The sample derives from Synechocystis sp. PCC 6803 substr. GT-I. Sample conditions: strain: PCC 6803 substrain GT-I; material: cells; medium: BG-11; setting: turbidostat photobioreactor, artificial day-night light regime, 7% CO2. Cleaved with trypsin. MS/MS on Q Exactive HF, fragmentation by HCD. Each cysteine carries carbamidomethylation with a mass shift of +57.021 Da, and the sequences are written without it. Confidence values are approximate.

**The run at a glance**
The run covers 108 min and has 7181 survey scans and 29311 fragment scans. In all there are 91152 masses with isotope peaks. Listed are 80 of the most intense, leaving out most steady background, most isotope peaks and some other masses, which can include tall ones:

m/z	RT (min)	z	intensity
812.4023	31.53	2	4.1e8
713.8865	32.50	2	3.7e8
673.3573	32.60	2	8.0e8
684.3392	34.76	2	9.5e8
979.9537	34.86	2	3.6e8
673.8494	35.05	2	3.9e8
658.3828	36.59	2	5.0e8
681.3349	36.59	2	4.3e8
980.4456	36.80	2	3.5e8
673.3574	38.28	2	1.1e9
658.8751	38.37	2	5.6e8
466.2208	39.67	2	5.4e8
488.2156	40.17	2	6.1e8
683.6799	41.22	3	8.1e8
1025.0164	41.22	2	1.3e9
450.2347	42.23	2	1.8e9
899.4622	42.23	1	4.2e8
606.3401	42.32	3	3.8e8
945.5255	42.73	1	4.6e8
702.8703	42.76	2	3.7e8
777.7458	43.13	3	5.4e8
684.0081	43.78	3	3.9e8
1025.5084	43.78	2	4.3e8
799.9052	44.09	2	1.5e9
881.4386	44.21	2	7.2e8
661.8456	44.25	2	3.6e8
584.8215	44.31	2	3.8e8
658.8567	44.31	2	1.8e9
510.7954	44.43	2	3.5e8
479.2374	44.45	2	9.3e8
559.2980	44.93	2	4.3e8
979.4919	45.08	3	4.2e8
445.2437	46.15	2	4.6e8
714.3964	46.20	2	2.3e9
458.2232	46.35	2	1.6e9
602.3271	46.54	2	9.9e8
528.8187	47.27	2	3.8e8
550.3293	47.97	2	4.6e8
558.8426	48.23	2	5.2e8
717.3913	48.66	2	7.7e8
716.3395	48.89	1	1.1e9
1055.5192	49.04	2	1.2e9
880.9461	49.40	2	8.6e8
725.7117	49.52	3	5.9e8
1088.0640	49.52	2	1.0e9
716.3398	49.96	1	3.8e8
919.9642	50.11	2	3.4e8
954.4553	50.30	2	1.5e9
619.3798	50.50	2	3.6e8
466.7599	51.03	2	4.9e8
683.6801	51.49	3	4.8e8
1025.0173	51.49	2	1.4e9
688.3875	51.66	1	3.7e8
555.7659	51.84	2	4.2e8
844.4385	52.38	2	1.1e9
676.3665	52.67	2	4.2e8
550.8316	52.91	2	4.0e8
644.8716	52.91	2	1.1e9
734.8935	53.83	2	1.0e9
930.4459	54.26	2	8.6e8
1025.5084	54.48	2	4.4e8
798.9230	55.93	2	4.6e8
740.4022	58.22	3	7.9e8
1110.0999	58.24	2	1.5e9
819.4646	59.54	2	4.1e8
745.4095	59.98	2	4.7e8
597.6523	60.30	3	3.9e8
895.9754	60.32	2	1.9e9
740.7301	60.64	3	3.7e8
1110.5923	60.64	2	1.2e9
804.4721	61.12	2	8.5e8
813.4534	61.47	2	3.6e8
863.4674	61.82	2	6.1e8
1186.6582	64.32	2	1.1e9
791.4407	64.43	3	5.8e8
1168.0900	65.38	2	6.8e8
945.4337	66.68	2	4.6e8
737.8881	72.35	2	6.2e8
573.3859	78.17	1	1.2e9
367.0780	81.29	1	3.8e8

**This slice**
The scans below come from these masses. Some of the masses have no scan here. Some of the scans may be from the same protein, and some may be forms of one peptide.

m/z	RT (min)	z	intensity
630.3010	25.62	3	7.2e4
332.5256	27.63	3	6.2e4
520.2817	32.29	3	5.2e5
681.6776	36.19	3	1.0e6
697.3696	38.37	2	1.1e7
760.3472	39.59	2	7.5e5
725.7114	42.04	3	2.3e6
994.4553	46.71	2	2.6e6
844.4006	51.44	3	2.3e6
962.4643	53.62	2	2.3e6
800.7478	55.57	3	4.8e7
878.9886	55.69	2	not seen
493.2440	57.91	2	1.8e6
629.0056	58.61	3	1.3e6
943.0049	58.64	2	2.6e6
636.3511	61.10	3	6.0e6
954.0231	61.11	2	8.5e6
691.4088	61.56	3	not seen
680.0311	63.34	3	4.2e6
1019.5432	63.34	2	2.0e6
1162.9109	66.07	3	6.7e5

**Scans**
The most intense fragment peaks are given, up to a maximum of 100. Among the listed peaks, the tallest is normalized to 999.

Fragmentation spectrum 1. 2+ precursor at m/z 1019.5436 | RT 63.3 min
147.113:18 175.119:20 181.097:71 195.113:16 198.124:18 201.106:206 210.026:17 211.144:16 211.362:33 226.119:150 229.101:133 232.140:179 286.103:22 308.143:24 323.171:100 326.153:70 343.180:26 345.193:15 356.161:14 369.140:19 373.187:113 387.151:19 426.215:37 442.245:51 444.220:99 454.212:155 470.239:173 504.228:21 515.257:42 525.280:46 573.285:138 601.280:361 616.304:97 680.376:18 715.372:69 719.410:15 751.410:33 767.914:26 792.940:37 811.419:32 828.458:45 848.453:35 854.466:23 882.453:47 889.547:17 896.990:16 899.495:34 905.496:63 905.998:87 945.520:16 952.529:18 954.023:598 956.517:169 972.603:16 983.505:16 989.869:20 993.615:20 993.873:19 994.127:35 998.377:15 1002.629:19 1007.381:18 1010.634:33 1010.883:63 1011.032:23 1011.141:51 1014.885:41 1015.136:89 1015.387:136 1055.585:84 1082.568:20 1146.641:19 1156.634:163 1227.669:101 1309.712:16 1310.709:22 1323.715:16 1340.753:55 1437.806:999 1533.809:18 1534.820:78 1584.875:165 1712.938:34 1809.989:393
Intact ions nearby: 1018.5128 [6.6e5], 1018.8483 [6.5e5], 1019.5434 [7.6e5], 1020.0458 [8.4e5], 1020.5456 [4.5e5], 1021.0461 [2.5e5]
Matched peaks:
* 1437.806 = y15
* 954.023 = y19 2+
* 1809.989 = y18
* 601.280 = b5
* 201.106 = a2
* 232.140 = y2
* 470.239 = PPQF internal
* 956.517 = y10
* 1584.875 = y16
* 1156.634 = y12
* 454.212 = b4
* 226.119 = PQ internal
* 573.285 = a5
* 229.101 = b2
* 373.187 = PQF internal
* 1227.669 = y13
* 323.171 = PPQ internal
* 444.220 = y4
* 616.304 = y6
* 905.998 = y18 2+ isotope
* 1055.585 = y11
* 326.153 = b3
* 715.372 = y7
* 905.496 = y18 2+
* 1340.753 = y14
* 882.453 = b8
* 828.458 = y8
* 515.257 = y5
* 426.215 = a4
* 792.940 = y16 2+
* 848.453 = y17-NH3 2+
* 899.495 = y9
* 1712.938 = y17
* 811.419 = b7
* 308.143 = b3-H2O
* 1011.032 = parent-NH3 2+
* 1082.568 = b10
* 175.119 = y1
* 198.124 = PQ-CO internal
* 680.376 = PPQFPL internal
* 896.990 = y18-NH3 2+
* 983.505 = b9
* 211.144 = PL internal
* 1323.715 = b13
* 195.113 = PP internal
* 719.410 = y15 2+
Putative peptide: MPPQFPLATVGALVTAPDGR - 0.99

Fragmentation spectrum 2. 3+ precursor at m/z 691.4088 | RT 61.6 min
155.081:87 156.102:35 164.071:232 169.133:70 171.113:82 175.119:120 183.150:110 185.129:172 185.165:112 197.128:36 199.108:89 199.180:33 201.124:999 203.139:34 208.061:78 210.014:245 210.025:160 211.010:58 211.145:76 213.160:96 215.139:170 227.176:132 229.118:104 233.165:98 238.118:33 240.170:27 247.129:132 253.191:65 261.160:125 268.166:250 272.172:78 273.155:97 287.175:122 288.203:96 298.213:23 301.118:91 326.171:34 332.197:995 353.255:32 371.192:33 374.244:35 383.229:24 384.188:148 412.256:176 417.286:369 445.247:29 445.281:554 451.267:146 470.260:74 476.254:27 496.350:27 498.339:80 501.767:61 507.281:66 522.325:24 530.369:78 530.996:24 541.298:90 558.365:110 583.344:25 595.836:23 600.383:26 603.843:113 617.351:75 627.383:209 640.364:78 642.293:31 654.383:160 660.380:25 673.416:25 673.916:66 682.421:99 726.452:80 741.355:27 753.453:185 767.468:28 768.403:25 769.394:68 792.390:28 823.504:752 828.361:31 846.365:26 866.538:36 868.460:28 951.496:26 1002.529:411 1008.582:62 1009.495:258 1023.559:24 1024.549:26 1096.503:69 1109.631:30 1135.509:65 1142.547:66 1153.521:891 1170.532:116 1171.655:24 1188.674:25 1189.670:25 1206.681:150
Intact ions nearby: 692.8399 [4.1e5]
Matched peaks:
* 823.504 = y7
* 627.383 = y5
* 753.453 = b7
* 412.256 = y7 2+
* 185.129 = b2
* 654.383 = b6
* 1206.681 = y11
* 384.188 = PTGQ internal
* 175.119 = y1
* 603.843 = y11 2+
* 541.298 = b5
* 726.452 = y6
* 498.339 = y4
* 272.172 = y2
* 470.260 = VEQI internal
* 1008.582 = y9
* 866.538 = b8
* 326.171 = PVE internal
* 371.192 = EQI internal
* 1109.631 = y10
* 1189.670 = y11-H2O isotope
* 1188.674 = y11-H2O
Putative peptide: LAVEQIVIPTGQPVELLPR - 0.99

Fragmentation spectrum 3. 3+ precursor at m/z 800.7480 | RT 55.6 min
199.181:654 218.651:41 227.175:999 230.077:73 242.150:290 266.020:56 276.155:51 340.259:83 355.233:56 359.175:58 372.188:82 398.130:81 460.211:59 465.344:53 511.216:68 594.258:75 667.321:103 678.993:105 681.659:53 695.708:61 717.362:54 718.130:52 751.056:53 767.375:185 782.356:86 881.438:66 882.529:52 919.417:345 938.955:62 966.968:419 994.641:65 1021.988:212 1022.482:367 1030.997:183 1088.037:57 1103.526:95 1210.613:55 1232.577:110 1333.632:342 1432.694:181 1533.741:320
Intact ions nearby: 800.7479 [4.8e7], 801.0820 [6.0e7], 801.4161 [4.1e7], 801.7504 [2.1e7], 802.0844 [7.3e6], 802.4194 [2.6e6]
Matched peaks:
* 227.175 = b2
* 199.181 = a2
* 966.968 = y17 2+
* 1022.482 = y18-NH3 2+
* 919.417 = y7
* 1333.632 = y11
* 1533.741 = y13
* 242.150 = IQ internal
* 1021.988 = y18-H2O 2+
* 767.375 = y13 2+
* 1030.997 = y18 2+
* 1432.694 = y12
* 1232.577 = y10
* 1103.526 = y9
* 782.356 = y6
* 340.259 = b3
* 230.077 = NN(+0.98) internal
* 881.438 = y15 2+
* 460.211 = y7 2+
* 355.233 = LIQ internal
* 276.155 = y2
Putative peptide: LLIQGNN(+0.98)ITVTEAIHDYVEEK - 0.60; else LLIQGN(+0.98)NITVTEAIHDYVEEK - 0.35
The fragments leave the site open.

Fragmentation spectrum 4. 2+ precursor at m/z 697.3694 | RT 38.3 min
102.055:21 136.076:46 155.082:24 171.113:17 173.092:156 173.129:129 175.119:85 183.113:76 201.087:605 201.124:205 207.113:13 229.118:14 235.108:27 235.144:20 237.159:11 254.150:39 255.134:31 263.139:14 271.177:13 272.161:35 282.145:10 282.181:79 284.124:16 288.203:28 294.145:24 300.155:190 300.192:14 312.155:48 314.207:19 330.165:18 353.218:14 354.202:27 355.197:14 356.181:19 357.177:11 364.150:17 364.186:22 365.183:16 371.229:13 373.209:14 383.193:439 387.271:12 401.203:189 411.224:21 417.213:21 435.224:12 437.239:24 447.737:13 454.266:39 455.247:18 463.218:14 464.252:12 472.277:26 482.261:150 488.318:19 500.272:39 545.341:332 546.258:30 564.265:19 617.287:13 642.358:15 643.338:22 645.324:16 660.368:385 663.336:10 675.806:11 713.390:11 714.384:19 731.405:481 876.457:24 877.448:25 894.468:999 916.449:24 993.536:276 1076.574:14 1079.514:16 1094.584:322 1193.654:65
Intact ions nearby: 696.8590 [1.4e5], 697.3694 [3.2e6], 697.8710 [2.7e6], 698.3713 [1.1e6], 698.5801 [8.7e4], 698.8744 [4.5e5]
Matched peaks:
* 894.468 = y8
* 201.087 = b2
* 731.405 = y7
* 383.193 = b4-H2O
* 660.368 = y6
* 545.341 = y5
* 1094.584 = y10
* 993.536 = y9
* 201.124 = VT internal
* 300.155 = b3
* 401.203 = b4
* 173.092 = a2
* 482.261 = b5-H2O
* 173.129 = VT-CO internal
* 175.119 = y1
* 282.181 = VTV-H2O internal
* 183.113 = VT-H2O internal
* 1193.654 = y11
* 312.155 = EVT-H2O internal
* 136.076 = immonium Y
* 500.272 = b5
* 272.161 = a3
* 288.203 = y2
* 235.108 = YA internal
* 472.277 = a5
* 877.448 = y8-NH3
* 876.457 = y8-H2O
* 643.338 = y6-NH3
* 364.186 = TVY internal
* 102.055 = immonium E
* 235.144 = VY-CO internal
* 714.384 = y7-NH3
* 488.318 = y4
* 314.207 = TVI internal
* 330.165 = EVT internal
* 645.324 = b6-H2O
* 642.358 = y6-H2O
* 263.139 = VY internal
* 373.209 = a4
* 229.118 = EV internal
* 300.192 = VTV internal
* 1076.574 = y10-H2O
* 271.177 = y2-NH3
* 371.229 = GTVI internal
* 447.737 = y8 2+
* 207.113 = YA-CO internal
* 435.224 = TVYA internal
* 387.271 = y3
* 713.390 = y7-H2O
* 663.336 = b6
* 282.145 = b3-H2O
Putative peptide: AEVTVYAN(+0.98)GTVIR - 0.99

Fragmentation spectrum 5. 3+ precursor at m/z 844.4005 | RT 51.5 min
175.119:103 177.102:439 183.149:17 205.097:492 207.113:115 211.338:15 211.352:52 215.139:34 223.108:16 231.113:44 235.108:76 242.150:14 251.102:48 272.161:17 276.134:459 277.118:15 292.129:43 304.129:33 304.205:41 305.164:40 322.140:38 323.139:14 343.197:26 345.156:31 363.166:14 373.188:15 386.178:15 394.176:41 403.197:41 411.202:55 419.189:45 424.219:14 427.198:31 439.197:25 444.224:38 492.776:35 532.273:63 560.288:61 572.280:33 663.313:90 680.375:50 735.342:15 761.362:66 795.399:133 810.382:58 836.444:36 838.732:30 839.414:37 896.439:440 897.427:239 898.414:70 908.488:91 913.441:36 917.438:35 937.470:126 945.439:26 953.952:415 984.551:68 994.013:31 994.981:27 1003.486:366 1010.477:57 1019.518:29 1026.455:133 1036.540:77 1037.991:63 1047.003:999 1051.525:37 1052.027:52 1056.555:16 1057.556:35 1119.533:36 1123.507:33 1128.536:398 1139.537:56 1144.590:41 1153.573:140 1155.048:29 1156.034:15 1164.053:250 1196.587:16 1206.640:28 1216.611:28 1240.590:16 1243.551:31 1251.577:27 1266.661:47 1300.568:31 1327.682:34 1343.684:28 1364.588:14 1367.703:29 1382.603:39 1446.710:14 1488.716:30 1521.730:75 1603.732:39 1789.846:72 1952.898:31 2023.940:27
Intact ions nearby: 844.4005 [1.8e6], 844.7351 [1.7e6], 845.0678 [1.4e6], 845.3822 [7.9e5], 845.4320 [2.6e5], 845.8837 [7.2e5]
Matched peaks:
* 1047.003 = y18 2+
* 205.097 = b2
* 276.134 = b3
* 896.439 = y15 2+
* 177.102 = a2
* 953.952 = y16 2+
* 1128.536 = y19 2+
* 1003.486 = y17 2+
* 1164.053 = y20 2+
* 1026.455 = y8
* 207.113 = AY-CO internal
* 175.119 = y1
* 663.313 = y5
* 235.108 = AY internal
* 1521.730 = y13
* 761.362 = y13 2+
* 532.273 = y4
* 1037.991 = y18-H2O 2+
* 810.382 = y6
* 1010.477 = b9
* 1139.537 = y9
* 411.202 = a4
* 251.102 = YS internal
* 419.189 = y3
* 322.140 = AYS internal
* 839.414 = y14 2+
* 1119.533 = y19-H2O 2+
* 215.139 = TL internal
* 304.129 = AYS-H2O internal
* 1488.716 = b14-NH3
* 838.732 = parent-NH3 3+
* 1155.048 = y20-H2O 2+
* 994.981 = y17-NH3 2+
* 945.439 = y16-NH3 2+
* 439.197 = b4
* 1240.590 = y10
* 223.108 = YS-CO internal
* 386.178 = DNR internal
Putative peptide: GFAYSVDNRPPSTLESFMIDER - 0.99

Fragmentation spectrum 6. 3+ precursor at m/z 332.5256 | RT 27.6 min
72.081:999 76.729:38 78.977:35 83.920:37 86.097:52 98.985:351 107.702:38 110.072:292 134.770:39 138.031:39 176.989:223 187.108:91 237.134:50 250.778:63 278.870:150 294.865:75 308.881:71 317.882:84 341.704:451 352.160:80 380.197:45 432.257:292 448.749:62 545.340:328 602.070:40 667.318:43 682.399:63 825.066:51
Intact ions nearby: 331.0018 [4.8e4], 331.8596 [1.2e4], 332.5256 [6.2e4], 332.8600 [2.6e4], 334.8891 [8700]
Matched peaks:
* 72.081 = immonium V
* 341.704 = y6 2+
* 545.340 = y5
* 432.257 = y4
* 110.072 = immonium H
* 187.108 = a2
* 352.160 = DVH internal
* 682.399 = y6
* 448.749 = y8 2+
* 86.097 = immonium L/I
* 237.134 = VH internal
Putative peptide: VDVHLSVAR - 0.99

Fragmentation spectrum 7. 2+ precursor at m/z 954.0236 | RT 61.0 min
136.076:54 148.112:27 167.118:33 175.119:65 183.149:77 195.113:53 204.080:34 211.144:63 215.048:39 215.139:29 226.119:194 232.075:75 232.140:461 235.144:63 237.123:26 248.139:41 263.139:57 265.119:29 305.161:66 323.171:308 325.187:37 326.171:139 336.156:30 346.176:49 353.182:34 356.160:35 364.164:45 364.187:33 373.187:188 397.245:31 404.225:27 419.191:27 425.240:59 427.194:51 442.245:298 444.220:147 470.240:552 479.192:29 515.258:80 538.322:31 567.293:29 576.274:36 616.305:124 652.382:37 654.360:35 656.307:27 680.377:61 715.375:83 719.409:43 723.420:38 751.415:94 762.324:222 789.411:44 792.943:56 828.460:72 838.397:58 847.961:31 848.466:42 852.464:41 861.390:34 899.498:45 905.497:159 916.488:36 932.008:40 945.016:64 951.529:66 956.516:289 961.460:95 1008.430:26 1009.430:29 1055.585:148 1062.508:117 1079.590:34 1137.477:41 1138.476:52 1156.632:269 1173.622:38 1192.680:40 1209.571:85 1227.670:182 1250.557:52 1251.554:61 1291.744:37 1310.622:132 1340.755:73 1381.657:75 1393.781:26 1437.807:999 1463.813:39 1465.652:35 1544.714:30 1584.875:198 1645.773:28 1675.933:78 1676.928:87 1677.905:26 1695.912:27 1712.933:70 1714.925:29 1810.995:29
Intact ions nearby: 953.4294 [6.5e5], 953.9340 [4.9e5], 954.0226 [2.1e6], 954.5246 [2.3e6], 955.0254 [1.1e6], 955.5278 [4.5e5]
Against scan 1, the neutral mass is about 131.04 Da lighter. The peaks in common include that scan's y13, y14, y15, y15 2+, y16, y16 2+, y17 and y18 2+. Moved by the same mass: that scan's b3 to 195.113 (b2 here), b4 to 323.171 (b3 here), b5 to 470.240 (b4 here), b7 to 680.377 (b6 here), b8 to 751.415 (b7 here).
Matched peaks:
* 1437.807 = y15
* 470.240 = b4
* 232.140 = y2
* 323.171 = b3
* 442.245 = a4
* 956.516 = y10
* 1156.632 = y12
* 1584.875 = y16
* 226.119 = PQ internal
* 373.187 = PQF internal
* 1227.670 = y13
* 905.497 = y18 2+
* 1055.585 = y11
* 444.220 = y4
* 616.305 = y6
* 751.415 = b7
* 715.375 = y7
* 515.258 = y5
* 183.149 = PL-CO internal
* 1340.755 = y14
* 828.460 = y8
* 1712.933 = y17
* 951.529 = b9
* 305.161 = b3-H2O
* 175.119 = y1
* 945.016 = parent-H2O 2+
* 211.144 = PL internal
* 680.377 = b6
* 792.943 = y16 2+
* 195.113 = b2
* 427.194 = y4-NH3
* 899.498 = y9
* 719.409 = y15 2+
* 848.466 = y17-NH3 2+
* 852.464 = b8
* 1192.680 = b12
* 723.420 = a7
* 1291.744 = b13
* 652.382 = a6
* 654.360 = PQFPLA internal
* 1079.590 = b11
* 167.118 = a2
* 847.961 = y17-H2O 2+
* 567.293 = b5
* 1714.925 = b18-H2O
* 1695.912 = y17-NH3
Putative peptide: PPQFPLATVGALVTAPDGR - 0.99
Probable second peptide in the scan: YVTYATFTGDASVLEDR [z=2] - b2 263.139, b3 364.187, y3 419.191, y7 789.411, y9 961.460, y10 1062.508, y11 1209.571, y12 1310.622, y13 1381.657, y14 1544.714, y15 1645.773

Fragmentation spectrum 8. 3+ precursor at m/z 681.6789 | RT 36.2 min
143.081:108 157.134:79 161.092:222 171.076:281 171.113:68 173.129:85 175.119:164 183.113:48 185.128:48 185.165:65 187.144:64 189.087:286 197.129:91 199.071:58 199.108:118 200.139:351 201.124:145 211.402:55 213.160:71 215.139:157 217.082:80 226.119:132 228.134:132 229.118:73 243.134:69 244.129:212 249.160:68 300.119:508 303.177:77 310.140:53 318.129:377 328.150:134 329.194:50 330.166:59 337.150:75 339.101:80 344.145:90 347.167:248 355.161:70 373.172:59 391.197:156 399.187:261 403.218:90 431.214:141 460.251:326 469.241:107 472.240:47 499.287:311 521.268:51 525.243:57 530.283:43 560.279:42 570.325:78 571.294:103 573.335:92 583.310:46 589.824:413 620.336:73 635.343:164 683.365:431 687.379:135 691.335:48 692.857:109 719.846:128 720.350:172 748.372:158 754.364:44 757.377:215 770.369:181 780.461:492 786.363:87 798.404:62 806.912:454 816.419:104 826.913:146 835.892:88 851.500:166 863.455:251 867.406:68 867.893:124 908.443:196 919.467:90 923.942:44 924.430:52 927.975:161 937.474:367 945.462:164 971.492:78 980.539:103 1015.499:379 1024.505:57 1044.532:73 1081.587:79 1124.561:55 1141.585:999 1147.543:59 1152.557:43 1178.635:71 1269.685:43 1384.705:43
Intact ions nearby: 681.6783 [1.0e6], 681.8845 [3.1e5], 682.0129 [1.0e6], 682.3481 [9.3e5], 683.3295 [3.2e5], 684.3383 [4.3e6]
Matched peaks:
* 1141.585 = y10
* 300.119 = b3-H2O
* 806.912 = y14 2+
* 318.129 = b3
* 200.139 = NL-CO internal
* 460.251 = y4
* 189.087 = b2
* 171.076 = b2-H2O
* 863.455 = y15 2+
* 347.167 = y3
* 161.092 = a2
* 757.377 = y13 2+
* 244.129 = DK internal
* 945.462 = y8
* 635.343 = y11 2+
* 175.119 = y1
* 927.975 = y16 2+
* 748.372 = y13-H2O 2+
* 215.139 = EI-CO internal
* 201.124 = VE-CO internal
* 431.214 = b4
* 687.379 = y6
* 228.134 = NL internal
* 692.857 = y12 2+
* 816.419 = y7
* 571.294 = y10 2+
* 573.335 = y5
* 197.129 = PV internal
* 919.467 = y16-NH3 2+
* 403.218 = a4
* 344.145 = VED internal
* 217.082 = SE internal
* 971.492 = y17 2+
* 229.118 = VE internal
* 1044.532 = y9
* 213.160 = IV internal
* 355.161 = EDK-H2O internal
* 243.134 = EI internal
* 171.113 = IG internal
* 185.165 = IV-CO internal
* 798.404 = y7-H2O
* 330.166 = SEI internal
* 373.172 = EDK internal
* 199.071 = SE-H2O internal
* 1124.561 = y10-NH3
* 472.240 = VEDK internal
* 1384.705 = y12
* 1269.685 = y11
* 530.283 = b5
Putative peptide: TSEIVEDKPVEENLIGDR - 0.99

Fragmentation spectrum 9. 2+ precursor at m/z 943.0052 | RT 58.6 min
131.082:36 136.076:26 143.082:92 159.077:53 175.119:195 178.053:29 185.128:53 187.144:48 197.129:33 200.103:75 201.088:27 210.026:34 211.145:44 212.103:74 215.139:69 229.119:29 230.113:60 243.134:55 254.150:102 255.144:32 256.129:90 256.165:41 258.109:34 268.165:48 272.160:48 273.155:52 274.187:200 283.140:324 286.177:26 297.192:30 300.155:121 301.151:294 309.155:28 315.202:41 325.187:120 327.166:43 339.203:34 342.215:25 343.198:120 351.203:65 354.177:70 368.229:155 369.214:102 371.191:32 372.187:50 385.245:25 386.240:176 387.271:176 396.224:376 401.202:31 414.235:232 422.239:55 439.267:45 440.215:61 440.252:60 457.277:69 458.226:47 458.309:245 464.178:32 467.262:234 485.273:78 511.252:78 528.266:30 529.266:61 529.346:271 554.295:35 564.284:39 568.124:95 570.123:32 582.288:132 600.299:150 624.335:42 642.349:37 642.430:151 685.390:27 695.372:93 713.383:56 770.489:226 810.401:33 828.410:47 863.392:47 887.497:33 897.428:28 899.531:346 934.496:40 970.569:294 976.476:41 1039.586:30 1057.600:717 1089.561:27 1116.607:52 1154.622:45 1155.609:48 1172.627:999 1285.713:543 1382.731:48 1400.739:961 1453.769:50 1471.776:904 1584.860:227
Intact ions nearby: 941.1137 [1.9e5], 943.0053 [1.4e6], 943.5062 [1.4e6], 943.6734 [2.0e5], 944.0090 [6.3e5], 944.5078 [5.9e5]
Matched peaks:
* 1172.627 = y11
* 1400.739 = y13
* 1471.776 = y14
* 1057.600 = y10
* 1285.713 = y12
* 396.224 = b5-H2O
* 899.531 = y8
* 283.140 = b4-H2O
* 301.151 = b4
* 970.569 = y9
* 529.346 = y5
* 458.309 = y4
* 467.262 = b6-H2O
* 414.235 = b5
* 1584.860 = y15
* 770.489 = y7
* 274.187 = y2
* 175.119 = y1
* 387.271 = y3
* 386.240 = a5
* 642.430 = y6
* 600.299 = b7
* 582.288 = b7-H2O
* 300.155 = LAD internal
* 343.198 = AGTL internal
* 254.150 = GTL-H2O internal
* 695.372 = b8-H2O
* 143.082 = b2
* 485.273 = b6
* 200.103 = b3
* 212.103 = AGT-H2O internal
* 457.277 = a6
* 215.139 = TL internal
* 230.113 = AGT internal
* 713.383 = b8
* 159.077 = GT internal
* 185.128 = LA internal
* 273.155 = a4
* 1453.769 = y14-H2O
* 268.165 = TLA-H2O internal
* 272.160 = GTL internal
* 187.144 = TL-CO internal
* 1155.609 = y11-NH3
* 1382.731 = y13-H2O
* 828.410 = b9
* 1154.622 = y11-H2O
* 256.165 = LAA internal
* 934.496 = parent-NH3 2+
* 131.082 = GT-CO internal
* 258.109 = EQ internal
* 810.401 = b9-H2O
* 197.129 = TL-H2O internal
* 371.191 = EQL internal
* 401.202 = TLAD internal
* 1039.586 = y10-H2O
* 229.119 = DL internal
* 897.428 = b10-H2O
* 685.390 = a8
* 201.088 = AE internal
* 286.177 = TLA internal
Putative peptide: AAGTLADLDSAEQLAAIVR - 0.99

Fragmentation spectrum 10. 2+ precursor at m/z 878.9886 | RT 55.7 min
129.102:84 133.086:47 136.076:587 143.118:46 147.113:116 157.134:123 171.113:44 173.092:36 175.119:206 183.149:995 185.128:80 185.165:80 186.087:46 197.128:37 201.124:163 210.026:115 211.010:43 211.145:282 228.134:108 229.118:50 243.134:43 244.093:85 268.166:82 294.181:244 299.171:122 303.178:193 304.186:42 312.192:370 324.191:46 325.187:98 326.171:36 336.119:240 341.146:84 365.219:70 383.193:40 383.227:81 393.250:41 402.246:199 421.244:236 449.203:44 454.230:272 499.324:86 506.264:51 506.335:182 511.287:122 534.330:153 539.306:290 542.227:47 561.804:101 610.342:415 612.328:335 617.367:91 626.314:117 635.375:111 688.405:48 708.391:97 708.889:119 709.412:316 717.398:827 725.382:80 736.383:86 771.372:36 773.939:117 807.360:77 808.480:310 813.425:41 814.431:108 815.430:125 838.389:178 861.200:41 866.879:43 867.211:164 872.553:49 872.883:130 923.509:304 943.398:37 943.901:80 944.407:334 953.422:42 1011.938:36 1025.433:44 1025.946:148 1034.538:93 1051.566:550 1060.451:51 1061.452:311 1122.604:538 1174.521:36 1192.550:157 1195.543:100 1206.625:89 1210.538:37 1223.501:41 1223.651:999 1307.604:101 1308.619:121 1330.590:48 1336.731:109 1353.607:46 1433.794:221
Matched peaks:
* 1223.651 = y11
* 183.149 = LP-CO internal
* 717.398 = y13 2+
* 1051.566 = y9
* 1122.604 = y10
* 610.342 = y5
* 312.192 = PIT internal
* 612.328 = y11 2+
* 709.412 = y6
* 808.480 = y7
* 923.509 = y8
* 539.306 = y4
* 211.145 = LP internal
* 294.181 = PIT-H2O internal
* 421.244 = b4
* 1433.794 = y13
* 175.119 = y1
* 402.246 = y3
* 303.178 = y2
* 506.335 = a5
* 534.330 = b5
* 511.287 = PITAQ internal
* 708.889 = y13-NH3 2+
* 773.939 = y14 2+
* 626.314 = PITAQD internal
* 635.375 = b6
* 1336.731 = y12
* 228.134 = VQ internal
* 561.804 = y10 2+
* 708.391 = y13-H2O 2+
* 1034.538 = y9-NH3
* 617.367 = b6-H2O
* 1206.625 = y11-NH3
* 244.093 = QD internal
* 383.227 = PITA internal
* 688.405 = b7-H2O
* 143.118 = VA-CO internal
* 324.191 = b3
* 171.113 = VA internal
* 393.250 = a4
* 173.092 = TA internal
Putative peptide: (-17.03)-QVLPITAQDVVAHVQR - 0.99

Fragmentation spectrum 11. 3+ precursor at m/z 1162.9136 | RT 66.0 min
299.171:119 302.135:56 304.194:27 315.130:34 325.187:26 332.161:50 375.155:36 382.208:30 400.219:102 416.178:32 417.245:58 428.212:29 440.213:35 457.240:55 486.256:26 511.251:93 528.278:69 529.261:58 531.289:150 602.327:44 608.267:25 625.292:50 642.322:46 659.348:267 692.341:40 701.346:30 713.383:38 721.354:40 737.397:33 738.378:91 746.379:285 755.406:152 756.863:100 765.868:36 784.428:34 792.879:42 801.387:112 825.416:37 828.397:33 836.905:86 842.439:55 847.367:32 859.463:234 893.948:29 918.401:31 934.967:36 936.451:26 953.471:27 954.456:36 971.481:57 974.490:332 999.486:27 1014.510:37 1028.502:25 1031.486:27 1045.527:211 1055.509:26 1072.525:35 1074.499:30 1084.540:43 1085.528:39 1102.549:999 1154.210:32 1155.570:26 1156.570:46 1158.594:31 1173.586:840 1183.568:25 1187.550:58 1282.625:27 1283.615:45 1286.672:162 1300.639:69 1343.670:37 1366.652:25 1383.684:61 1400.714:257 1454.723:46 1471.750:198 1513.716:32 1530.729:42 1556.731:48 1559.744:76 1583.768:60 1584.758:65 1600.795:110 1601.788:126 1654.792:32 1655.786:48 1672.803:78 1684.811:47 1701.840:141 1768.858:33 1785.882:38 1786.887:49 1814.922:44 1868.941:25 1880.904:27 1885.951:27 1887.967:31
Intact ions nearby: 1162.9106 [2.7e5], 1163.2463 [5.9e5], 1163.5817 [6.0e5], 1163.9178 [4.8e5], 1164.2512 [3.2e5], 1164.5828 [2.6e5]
Matched peaks:
* 1102.549 = y11
* 1173.586 = y12
* 974.490 = y9
* 746.379 = y7
* 659.348 = y6
* 1400.714 = y14
* 859.463 = y8
* 1045.527 = y10
* 1471.750 = y15
* 1286.672 = y13
* 755.406 = b8
* 531.289 = y4
* 1701.840 = y17
* 1601.788 = y16 isotope
* 299.171 = b3
* 1600.795 = y16
* 400.219 = b4
* 511.251 = b6-NH3
* 738.378 = b8-NH3
* 1672.803 = b17
* 1300.639 = b13
* 528.278 = b6
* 1584.758 = b16-H2O isotope
* 1383.684 = b14-H2O
* 1583.768 = b16-H2O
* 417.245 = y3
* 1187.550 = b12
* 971.481 = b10
* 302.135 = TEA internal
* 842.439 = b9
* 457.240 = b5
* 625.292 = b7-NH3
* 1786.887 = b18 isotope
* 1655.786 = b17-NH3
* 1684.811 = y17-NH3
* 1156.570 = y12-NH3
* 1454.723 = y15-NH3
* 642.322 = b7
* 1283.615 = b13-NH3
* 1814.922 = y18
* 602.327 = y5
* 1084.540 = y11-H2O
* 1530.729 = b15
* 692.341 = y14-NH3 2+
* 1085.528 = y11-NH3
* 1785.882 = b18
* 825.416 = b9-NH3
* 934.967 = y19-NH3 2+
* 954.456 = b10-NH3
* 1072.525 = b11
* 440.213 = b5-NH3
* 315.130 = EAN internal
* 1768.858 = b18-NH3
* 737.397 = b8-H2O
* 1654.792 = b17-H2O
* 416.178 = TEAN internal
* 382.208 = b4-H2O
* 428.212 = EANL internal
* 1282.625 = b13-H2O
* 953.471 = b10-H2O
* 1885.951 = y19
* 1155.570 = y12-H2O
* 1055.509 = b11-NH3
* 1028.502 = y10-NH3
Putative peptide: ANLTGANLSETDLTEAALTEANLAGADLSGANLER - 0.99

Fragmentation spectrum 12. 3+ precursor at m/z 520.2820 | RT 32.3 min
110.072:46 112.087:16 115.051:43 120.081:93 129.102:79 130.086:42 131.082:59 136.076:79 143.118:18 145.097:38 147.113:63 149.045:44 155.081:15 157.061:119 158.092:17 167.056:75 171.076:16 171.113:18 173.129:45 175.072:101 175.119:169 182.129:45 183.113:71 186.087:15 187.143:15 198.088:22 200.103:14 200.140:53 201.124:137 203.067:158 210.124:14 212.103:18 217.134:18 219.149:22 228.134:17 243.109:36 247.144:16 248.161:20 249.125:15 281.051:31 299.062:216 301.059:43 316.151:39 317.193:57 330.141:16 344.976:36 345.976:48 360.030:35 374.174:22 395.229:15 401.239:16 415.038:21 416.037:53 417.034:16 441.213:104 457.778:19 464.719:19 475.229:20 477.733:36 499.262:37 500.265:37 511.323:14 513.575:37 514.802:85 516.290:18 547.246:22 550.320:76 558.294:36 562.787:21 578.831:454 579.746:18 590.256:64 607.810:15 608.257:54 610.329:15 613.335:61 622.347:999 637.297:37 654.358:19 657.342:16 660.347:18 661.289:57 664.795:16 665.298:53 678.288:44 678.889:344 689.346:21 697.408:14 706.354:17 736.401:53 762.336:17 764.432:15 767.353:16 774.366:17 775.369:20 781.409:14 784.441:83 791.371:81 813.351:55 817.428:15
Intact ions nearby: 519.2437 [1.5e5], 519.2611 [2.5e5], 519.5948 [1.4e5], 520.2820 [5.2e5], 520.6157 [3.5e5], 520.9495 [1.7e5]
Matched peaks:
* 622.347 = y12 2+
* 578.831 = y11 2+
* 678.889 = y13 2+
* 175.119 = y1
* 203.067 = b2
* 201.124 = LS internal
* 175.072 = a2
* 514.802 = y9 2+
* 784.441 = y7-NH3
* 550.320 = y10 2+
* 183.113 = LS-H2O internal
* 736.401 = y14 2+
* 200.140 = NL-CO internal
* 173.129 = LS-CO internal
* 316.151 = b3
* 243.109 = GAN internal
* 457.778 = y8 2+
* 228.134 = NL internal
* 158.092 = y1-NH3
* 401.239 = y7 2+
* 330.141 = SGAN internal
* 112.087 = immonium R-NH3
* 186.087 = AN internal
* 697.408 = y6-NH3
Putative peptide: SDLSGANLSGVNLRR - 0.99

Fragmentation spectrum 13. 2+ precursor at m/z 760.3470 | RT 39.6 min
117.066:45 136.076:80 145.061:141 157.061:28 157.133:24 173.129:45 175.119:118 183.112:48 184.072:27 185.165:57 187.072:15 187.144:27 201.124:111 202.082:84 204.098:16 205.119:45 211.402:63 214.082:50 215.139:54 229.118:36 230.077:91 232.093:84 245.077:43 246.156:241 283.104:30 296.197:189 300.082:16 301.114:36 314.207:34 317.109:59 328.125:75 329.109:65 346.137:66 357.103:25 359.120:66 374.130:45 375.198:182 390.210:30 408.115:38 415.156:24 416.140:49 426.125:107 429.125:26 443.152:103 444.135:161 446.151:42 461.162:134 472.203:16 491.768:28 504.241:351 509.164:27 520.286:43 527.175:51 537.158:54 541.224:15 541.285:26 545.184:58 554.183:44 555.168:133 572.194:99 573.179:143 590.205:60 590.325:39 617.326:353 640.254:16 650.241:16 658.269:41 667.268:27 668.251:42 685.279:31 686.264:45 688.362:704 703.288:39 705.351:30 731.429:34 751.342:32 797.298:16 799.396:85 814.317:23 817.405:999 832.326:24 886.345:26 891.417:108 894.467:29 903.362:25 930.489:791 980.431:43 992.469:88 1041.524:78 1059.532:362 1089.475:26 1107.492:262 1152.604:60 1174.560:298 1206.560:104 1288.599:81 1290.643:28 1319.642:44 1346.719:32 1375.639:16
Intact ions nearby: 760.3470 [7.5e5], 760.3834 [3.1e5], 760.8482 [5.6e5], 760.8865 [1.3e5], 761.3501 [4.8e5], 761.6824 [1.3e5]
Matched peaks:
* 817.405 = y7
* 930.489 = y8
* 688.362 = y6
* 1059.532 = y9
* 617.326 = y5
* 504.241 = y4
* 1174.560 = y10
* 246.156 = y2
* 375.198 = y3
* 444.135 = b5-NH3
* 573.179 = b6-NH3
* 145.061 = b2
* 461.162 = b5
* 175.119 = y1
* 443.152 = b5-H2O
* 572.194 = b6-H2O
* 230.077 = ND internal
* 799.396 = y7-H2O
* 202.082 = SN internal
* 232.093 = b3
* 1288.599 = y11
* 1041.524 = y9-H2O
* 328.125 = b4-H2O
* 359.120 = NDE internal
* 346.137 = b4
* 329.109 = b4-NH3
* 590.205 = b6
* 317.109 = SND internal
* 214.082 = b3-H2O
* 686.264 = b7-NH3
* 374.130 = GSND internal
* 117.066 = a2
* 245.077 = DE internal
* 446.151 = SNDE internal
* 703.288 = b7
* 751.342 = parent-H2O 2+
* 685.279 = b7-H2O
* 184.072 = SN-H2O internal
* 886.345 = b9-NH3
* 903.362 = b9
* 832.326 = b8
* 814.317 = b8-H2O
* 472.203 = NDEL internal
* 204.098 = a3
* 1375.639 = y12
Putative peptide: SGSNDELEALEEAR - 0.99

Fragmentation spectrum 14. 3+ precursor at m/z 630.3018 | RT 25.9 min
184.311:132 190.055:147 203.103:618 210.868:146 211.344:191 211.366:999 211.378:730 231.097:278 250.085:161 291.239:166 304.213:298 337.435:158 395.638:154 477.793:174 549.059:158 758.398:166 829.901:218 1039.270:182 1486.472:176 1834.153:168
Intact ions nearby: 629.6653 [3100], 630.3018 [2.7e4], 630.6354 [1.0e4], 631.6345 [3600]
Matched peaks:
* 203.103 = a2
* 231.097 = b2
* 829.901 = y15 2+
Putative peptide: TEIMAHSPM(+15.99)VTTNSPTR - 0.35; else TEIM(+15.99)AHSPMVTTNSPTR - 0.25
The fragments leave the site open.

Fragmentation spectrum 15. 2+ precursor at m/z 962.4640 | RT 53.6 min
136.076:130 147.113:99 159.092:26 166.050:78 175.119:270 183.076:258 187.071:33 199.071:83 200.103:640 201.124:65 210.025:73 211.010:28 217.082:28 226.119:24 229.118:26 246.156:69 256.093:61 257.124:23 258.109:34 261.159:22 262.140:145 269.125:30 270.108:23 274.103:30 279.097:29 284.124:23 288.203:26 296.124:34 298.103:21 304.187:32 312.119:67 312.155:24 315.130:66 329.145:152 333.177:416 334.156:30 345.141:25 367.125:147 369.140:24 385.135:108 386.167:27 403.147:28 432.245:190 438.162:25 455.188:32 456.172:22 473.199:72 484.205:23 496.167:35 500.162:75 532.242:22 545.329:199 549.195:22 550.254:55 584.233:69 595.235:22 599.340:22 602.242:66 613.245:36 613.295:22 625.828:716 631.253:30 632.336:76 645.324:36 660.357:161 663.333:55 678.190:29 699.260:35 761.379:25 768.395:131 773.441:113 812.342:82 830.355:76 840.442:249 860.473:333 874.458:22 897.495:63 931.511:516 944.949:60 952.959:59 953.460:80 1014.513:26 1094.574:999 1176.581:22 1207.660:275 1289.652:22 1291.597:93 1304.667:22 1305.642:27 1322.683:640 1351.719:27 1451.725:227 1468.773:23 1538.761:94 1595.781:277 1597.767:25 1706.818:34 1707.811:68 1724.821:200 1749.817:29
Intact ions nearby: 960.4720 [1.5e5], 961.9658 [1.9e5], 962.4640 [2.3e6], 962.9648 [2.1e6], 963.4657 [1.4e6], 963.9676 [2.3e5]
Matched peaks:
* 1094.574 = y10
* 200.103 = b2
* 1322.683 = y12
* 931.511 = y9
* 333.177 = y3
* 860.473 = y8
* 1595.781 = y15
* 1207.660 = y11
* 183.076 = b2-NH3
* 1451.725 = y13
* 1724.821 = y16
* 545.329 = y5
* 432.245 = y4
* 660.357 = y6
* 329.145 = b3
* 262.140 = y2
* 136.076 = immonium Y
* 773.441 = y7
* 147.113 = y1
* 1538.761 = y14
* 199.071 = SE-H2O internal
* 812.342 = b8-H2O
* 953.460 = parent-H2O 2+
* 830.355 = b8
* 473.199 = b5
* 584.233 = b6-H2O
* 1707.811 = y16-NH3
* 312.119 = b3-NH3
* 602.242 = b6
* 315.130 = QEG internal
* 201.124 = SI internal
* 256.093 = EGS-H2O internal
* 699.260 = b7-H2O
* 258.109 = QE internal
* 1706.818 = y16-H2O
* 187.071 = EG internal
* 455.188 = b5-H2O
* 274.103 = EGS internal
* 403.147 = EGSE internal
* 217.082 = SE internal
* 386.167 = b4
* 229.118 = N(+0.98)L internal
* 369.140 = b4-NH3
* 1304.667 = y12-H2O
* 456.172 = b5-NH3
Putative peptide: AQEGSEN(+0.98)LYASIDLVADK - 0.99

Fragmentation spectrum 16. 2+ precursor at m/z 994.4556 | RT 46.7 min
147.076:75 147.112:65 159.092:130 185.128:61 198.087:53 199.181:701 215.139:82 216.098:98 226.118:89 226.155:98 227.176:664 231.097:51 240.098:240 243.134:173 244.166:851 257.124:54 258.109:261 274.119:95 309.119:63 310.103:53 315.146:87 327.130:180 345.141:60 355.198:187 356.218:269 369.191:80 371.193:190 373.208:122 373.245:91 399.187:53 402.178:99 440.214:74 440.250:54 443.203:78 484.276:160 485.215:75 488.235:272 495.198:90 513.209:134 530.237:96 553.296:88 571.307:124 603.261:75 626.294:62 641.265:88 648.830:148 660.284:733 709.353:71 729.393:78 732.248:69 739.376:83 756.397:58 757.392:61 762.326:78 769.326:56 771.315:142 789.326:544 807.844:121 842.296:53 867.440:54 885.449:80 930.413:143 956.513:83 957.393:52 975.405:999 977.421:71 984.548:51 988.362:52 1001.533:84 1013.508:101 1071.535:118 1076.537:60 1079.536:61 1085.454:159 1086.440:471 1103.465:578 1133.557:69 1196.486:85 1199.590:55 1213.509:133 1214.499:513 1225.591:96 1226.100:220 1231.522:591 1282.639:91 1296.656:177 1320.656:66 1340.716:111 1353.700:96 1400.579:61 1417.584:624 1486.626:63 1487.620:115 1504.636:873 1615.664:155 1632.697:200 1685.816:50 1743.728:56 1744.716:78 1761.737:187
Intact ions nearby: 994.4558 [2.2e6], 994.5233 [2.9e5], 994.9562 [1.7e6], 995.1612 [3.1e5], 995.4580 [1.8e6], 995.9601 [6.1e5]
Matched peaks:
* 975.405 = y8
* 1504.636 = y12
* 244.166 = y2
* 660.284 = y6
* 199.181 = a2
* 227.176 = b2
* 1231.522 = y10
* 1103.465 = y9
* 789.326 = y7
* 1214.499 = y10-NH3
* 1086.440 = y9-NH3
* 488.235 = y4
* 356.218 = b3
* 258.109 = EQ internal
* 240.098 = EQ-H2O internal
* 1632.697 = y13
* 371.193 = LEQ internal
* 1761.737 = y14
* 355.198 = y3-H2O
* 327.130 = EQS-H2O internal
* 243.134 = LE internal
* 484.276 = b4
* 1085.454 = y9-H2O
* 1615.664 = y13-NH3
* 771.315 = y7-H2O
* 1213.509 = y10-H2O
* 159.092 = immonium W
* 571.307 = b5
* 373.208 = y3
* 807.844 = y13-H2O 2+
* 1487.620 = y12-NH3
* 1013.508 = b8
* 402.178 = QSW internal
* 216.098 = QS internal
* 226.155 = y2-H2O
* 530.237 = QSWQ internal
* 274.119 = SW internal
* 553.296 = b5-H2O
* 315.146 = WQ internal
* 739.376 = b6-H2O
* 215.139 = LE-CO internal
* 885.449 = b7
* 729.393 = a6
* 443.203 = WQQ internal
* 603.261 = y5
* 147.112 = y1
* 1486.626 = y12-H2O
* 1400.579 = y11-NH3
* 757.392 = b6
* 345.141 = EQS internal
* 1743.728 = y14-H2O
* 1199.590 = b9
* 867.440 = b7-H2O
* 257.124 = QQ internal
* 198.087 = QS-H2O internal
* 957.393 = y8-H2O
Putative peptide: LLEQSWQQWEGDDEPK - 0.99

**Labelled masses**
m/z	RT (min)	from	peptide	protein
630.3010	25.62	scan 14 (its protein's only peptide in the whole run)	TEIMAHSPM(+15.99)VTTNSPTR (only a guess)	Sll1072 protein (P73280), if the peptide is right (rests on one peptide)
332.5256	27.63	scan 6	VDVHLSVAR	hpf
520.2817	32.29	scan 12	SDLSGANLSGVNLRR	slr0516
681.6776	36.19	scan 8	TSEIVEDKPVEENLIGDR	hpf
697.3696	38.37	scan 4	AEVTVYAN(+0.98)GTVIR	hpf
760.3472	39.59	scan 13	SGSNDELEALEEAR	ycf45
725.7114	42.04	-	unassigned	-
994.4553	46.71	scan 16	LLEQSWQQWEGDDEPK	ycf45
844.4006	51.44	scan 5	GFAYSVDNRPPSTLESFMIDER	Sll0272 protein (P74394)
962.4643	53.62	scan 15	AQEGSEN(+0.98)LYASIDLVADK	hpf
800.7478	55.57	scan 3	LLIQGNN(+0.98)ITVTEAIHDYVEEK (site uncertain)	hpf
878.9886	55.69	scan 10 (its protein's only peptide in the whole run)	(-17.03)-QVLPITAQDVVAHVQR	7-beta-(4-carbaxybutanamido)cephalosporanic acid acylase (Q55592) (rests on one peptide)
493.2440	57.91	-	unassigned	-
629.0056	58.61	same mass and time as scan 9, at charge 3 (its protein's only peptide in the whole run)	AAGTLADLDSAEQLAAIVR	murG (rests on one peptide)
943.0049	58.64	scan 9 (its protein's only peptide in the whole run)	AAGTLADLDSAEQLAAIVR	murG (rests on one peptide)
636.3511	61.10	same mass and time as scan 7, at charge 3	PPQFPLATVGALVTAPDGR	Sll1537 protein (P74341)
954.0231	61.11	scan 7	PPQFPLATVGALVTAPDGR	Sll1537 protein (P74341)
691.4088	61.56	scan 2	LAVEQIVIPTGQPVELLPR	ycf45
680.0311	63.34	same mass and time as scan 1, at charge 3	MPPQFPLATVGALVTAPDGR	Sll1537 protein (P74341)
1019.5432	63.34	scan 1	MPPQFPLATVGALVTAPDGR	Sll1537 protein (P74341)
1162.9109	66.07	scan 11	ANLTGANLSETDLTEAALTEANLAGADLSGANLER	slr0516

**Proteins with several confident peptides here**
- Scans 1 and 7: 2 peptides of Sll1537 protein (sll1537, P74341). These scans cover residues 1-20 of its 139 residues.
- Scans 2, 13 and 16: 3 peptides of Ycf45 protein (ycf45, P72964). These scans cover residues 397-412 and 522-554 of its 589 residues.
- Scans 3, 4, 6, 8 and 15: 5 peptides of Ribosome hibernation promotion factor (hpf, P74518). These scans cover residues 3-23, 38-46, 56-86 and 108-125 of its 191 residues.
- Scans 11 and 12: 2 peptides of Uncharacterized protein slr0516 (slr0516, Q55837). These scans cover residues 63-77 and 83-117 of its 166 residues.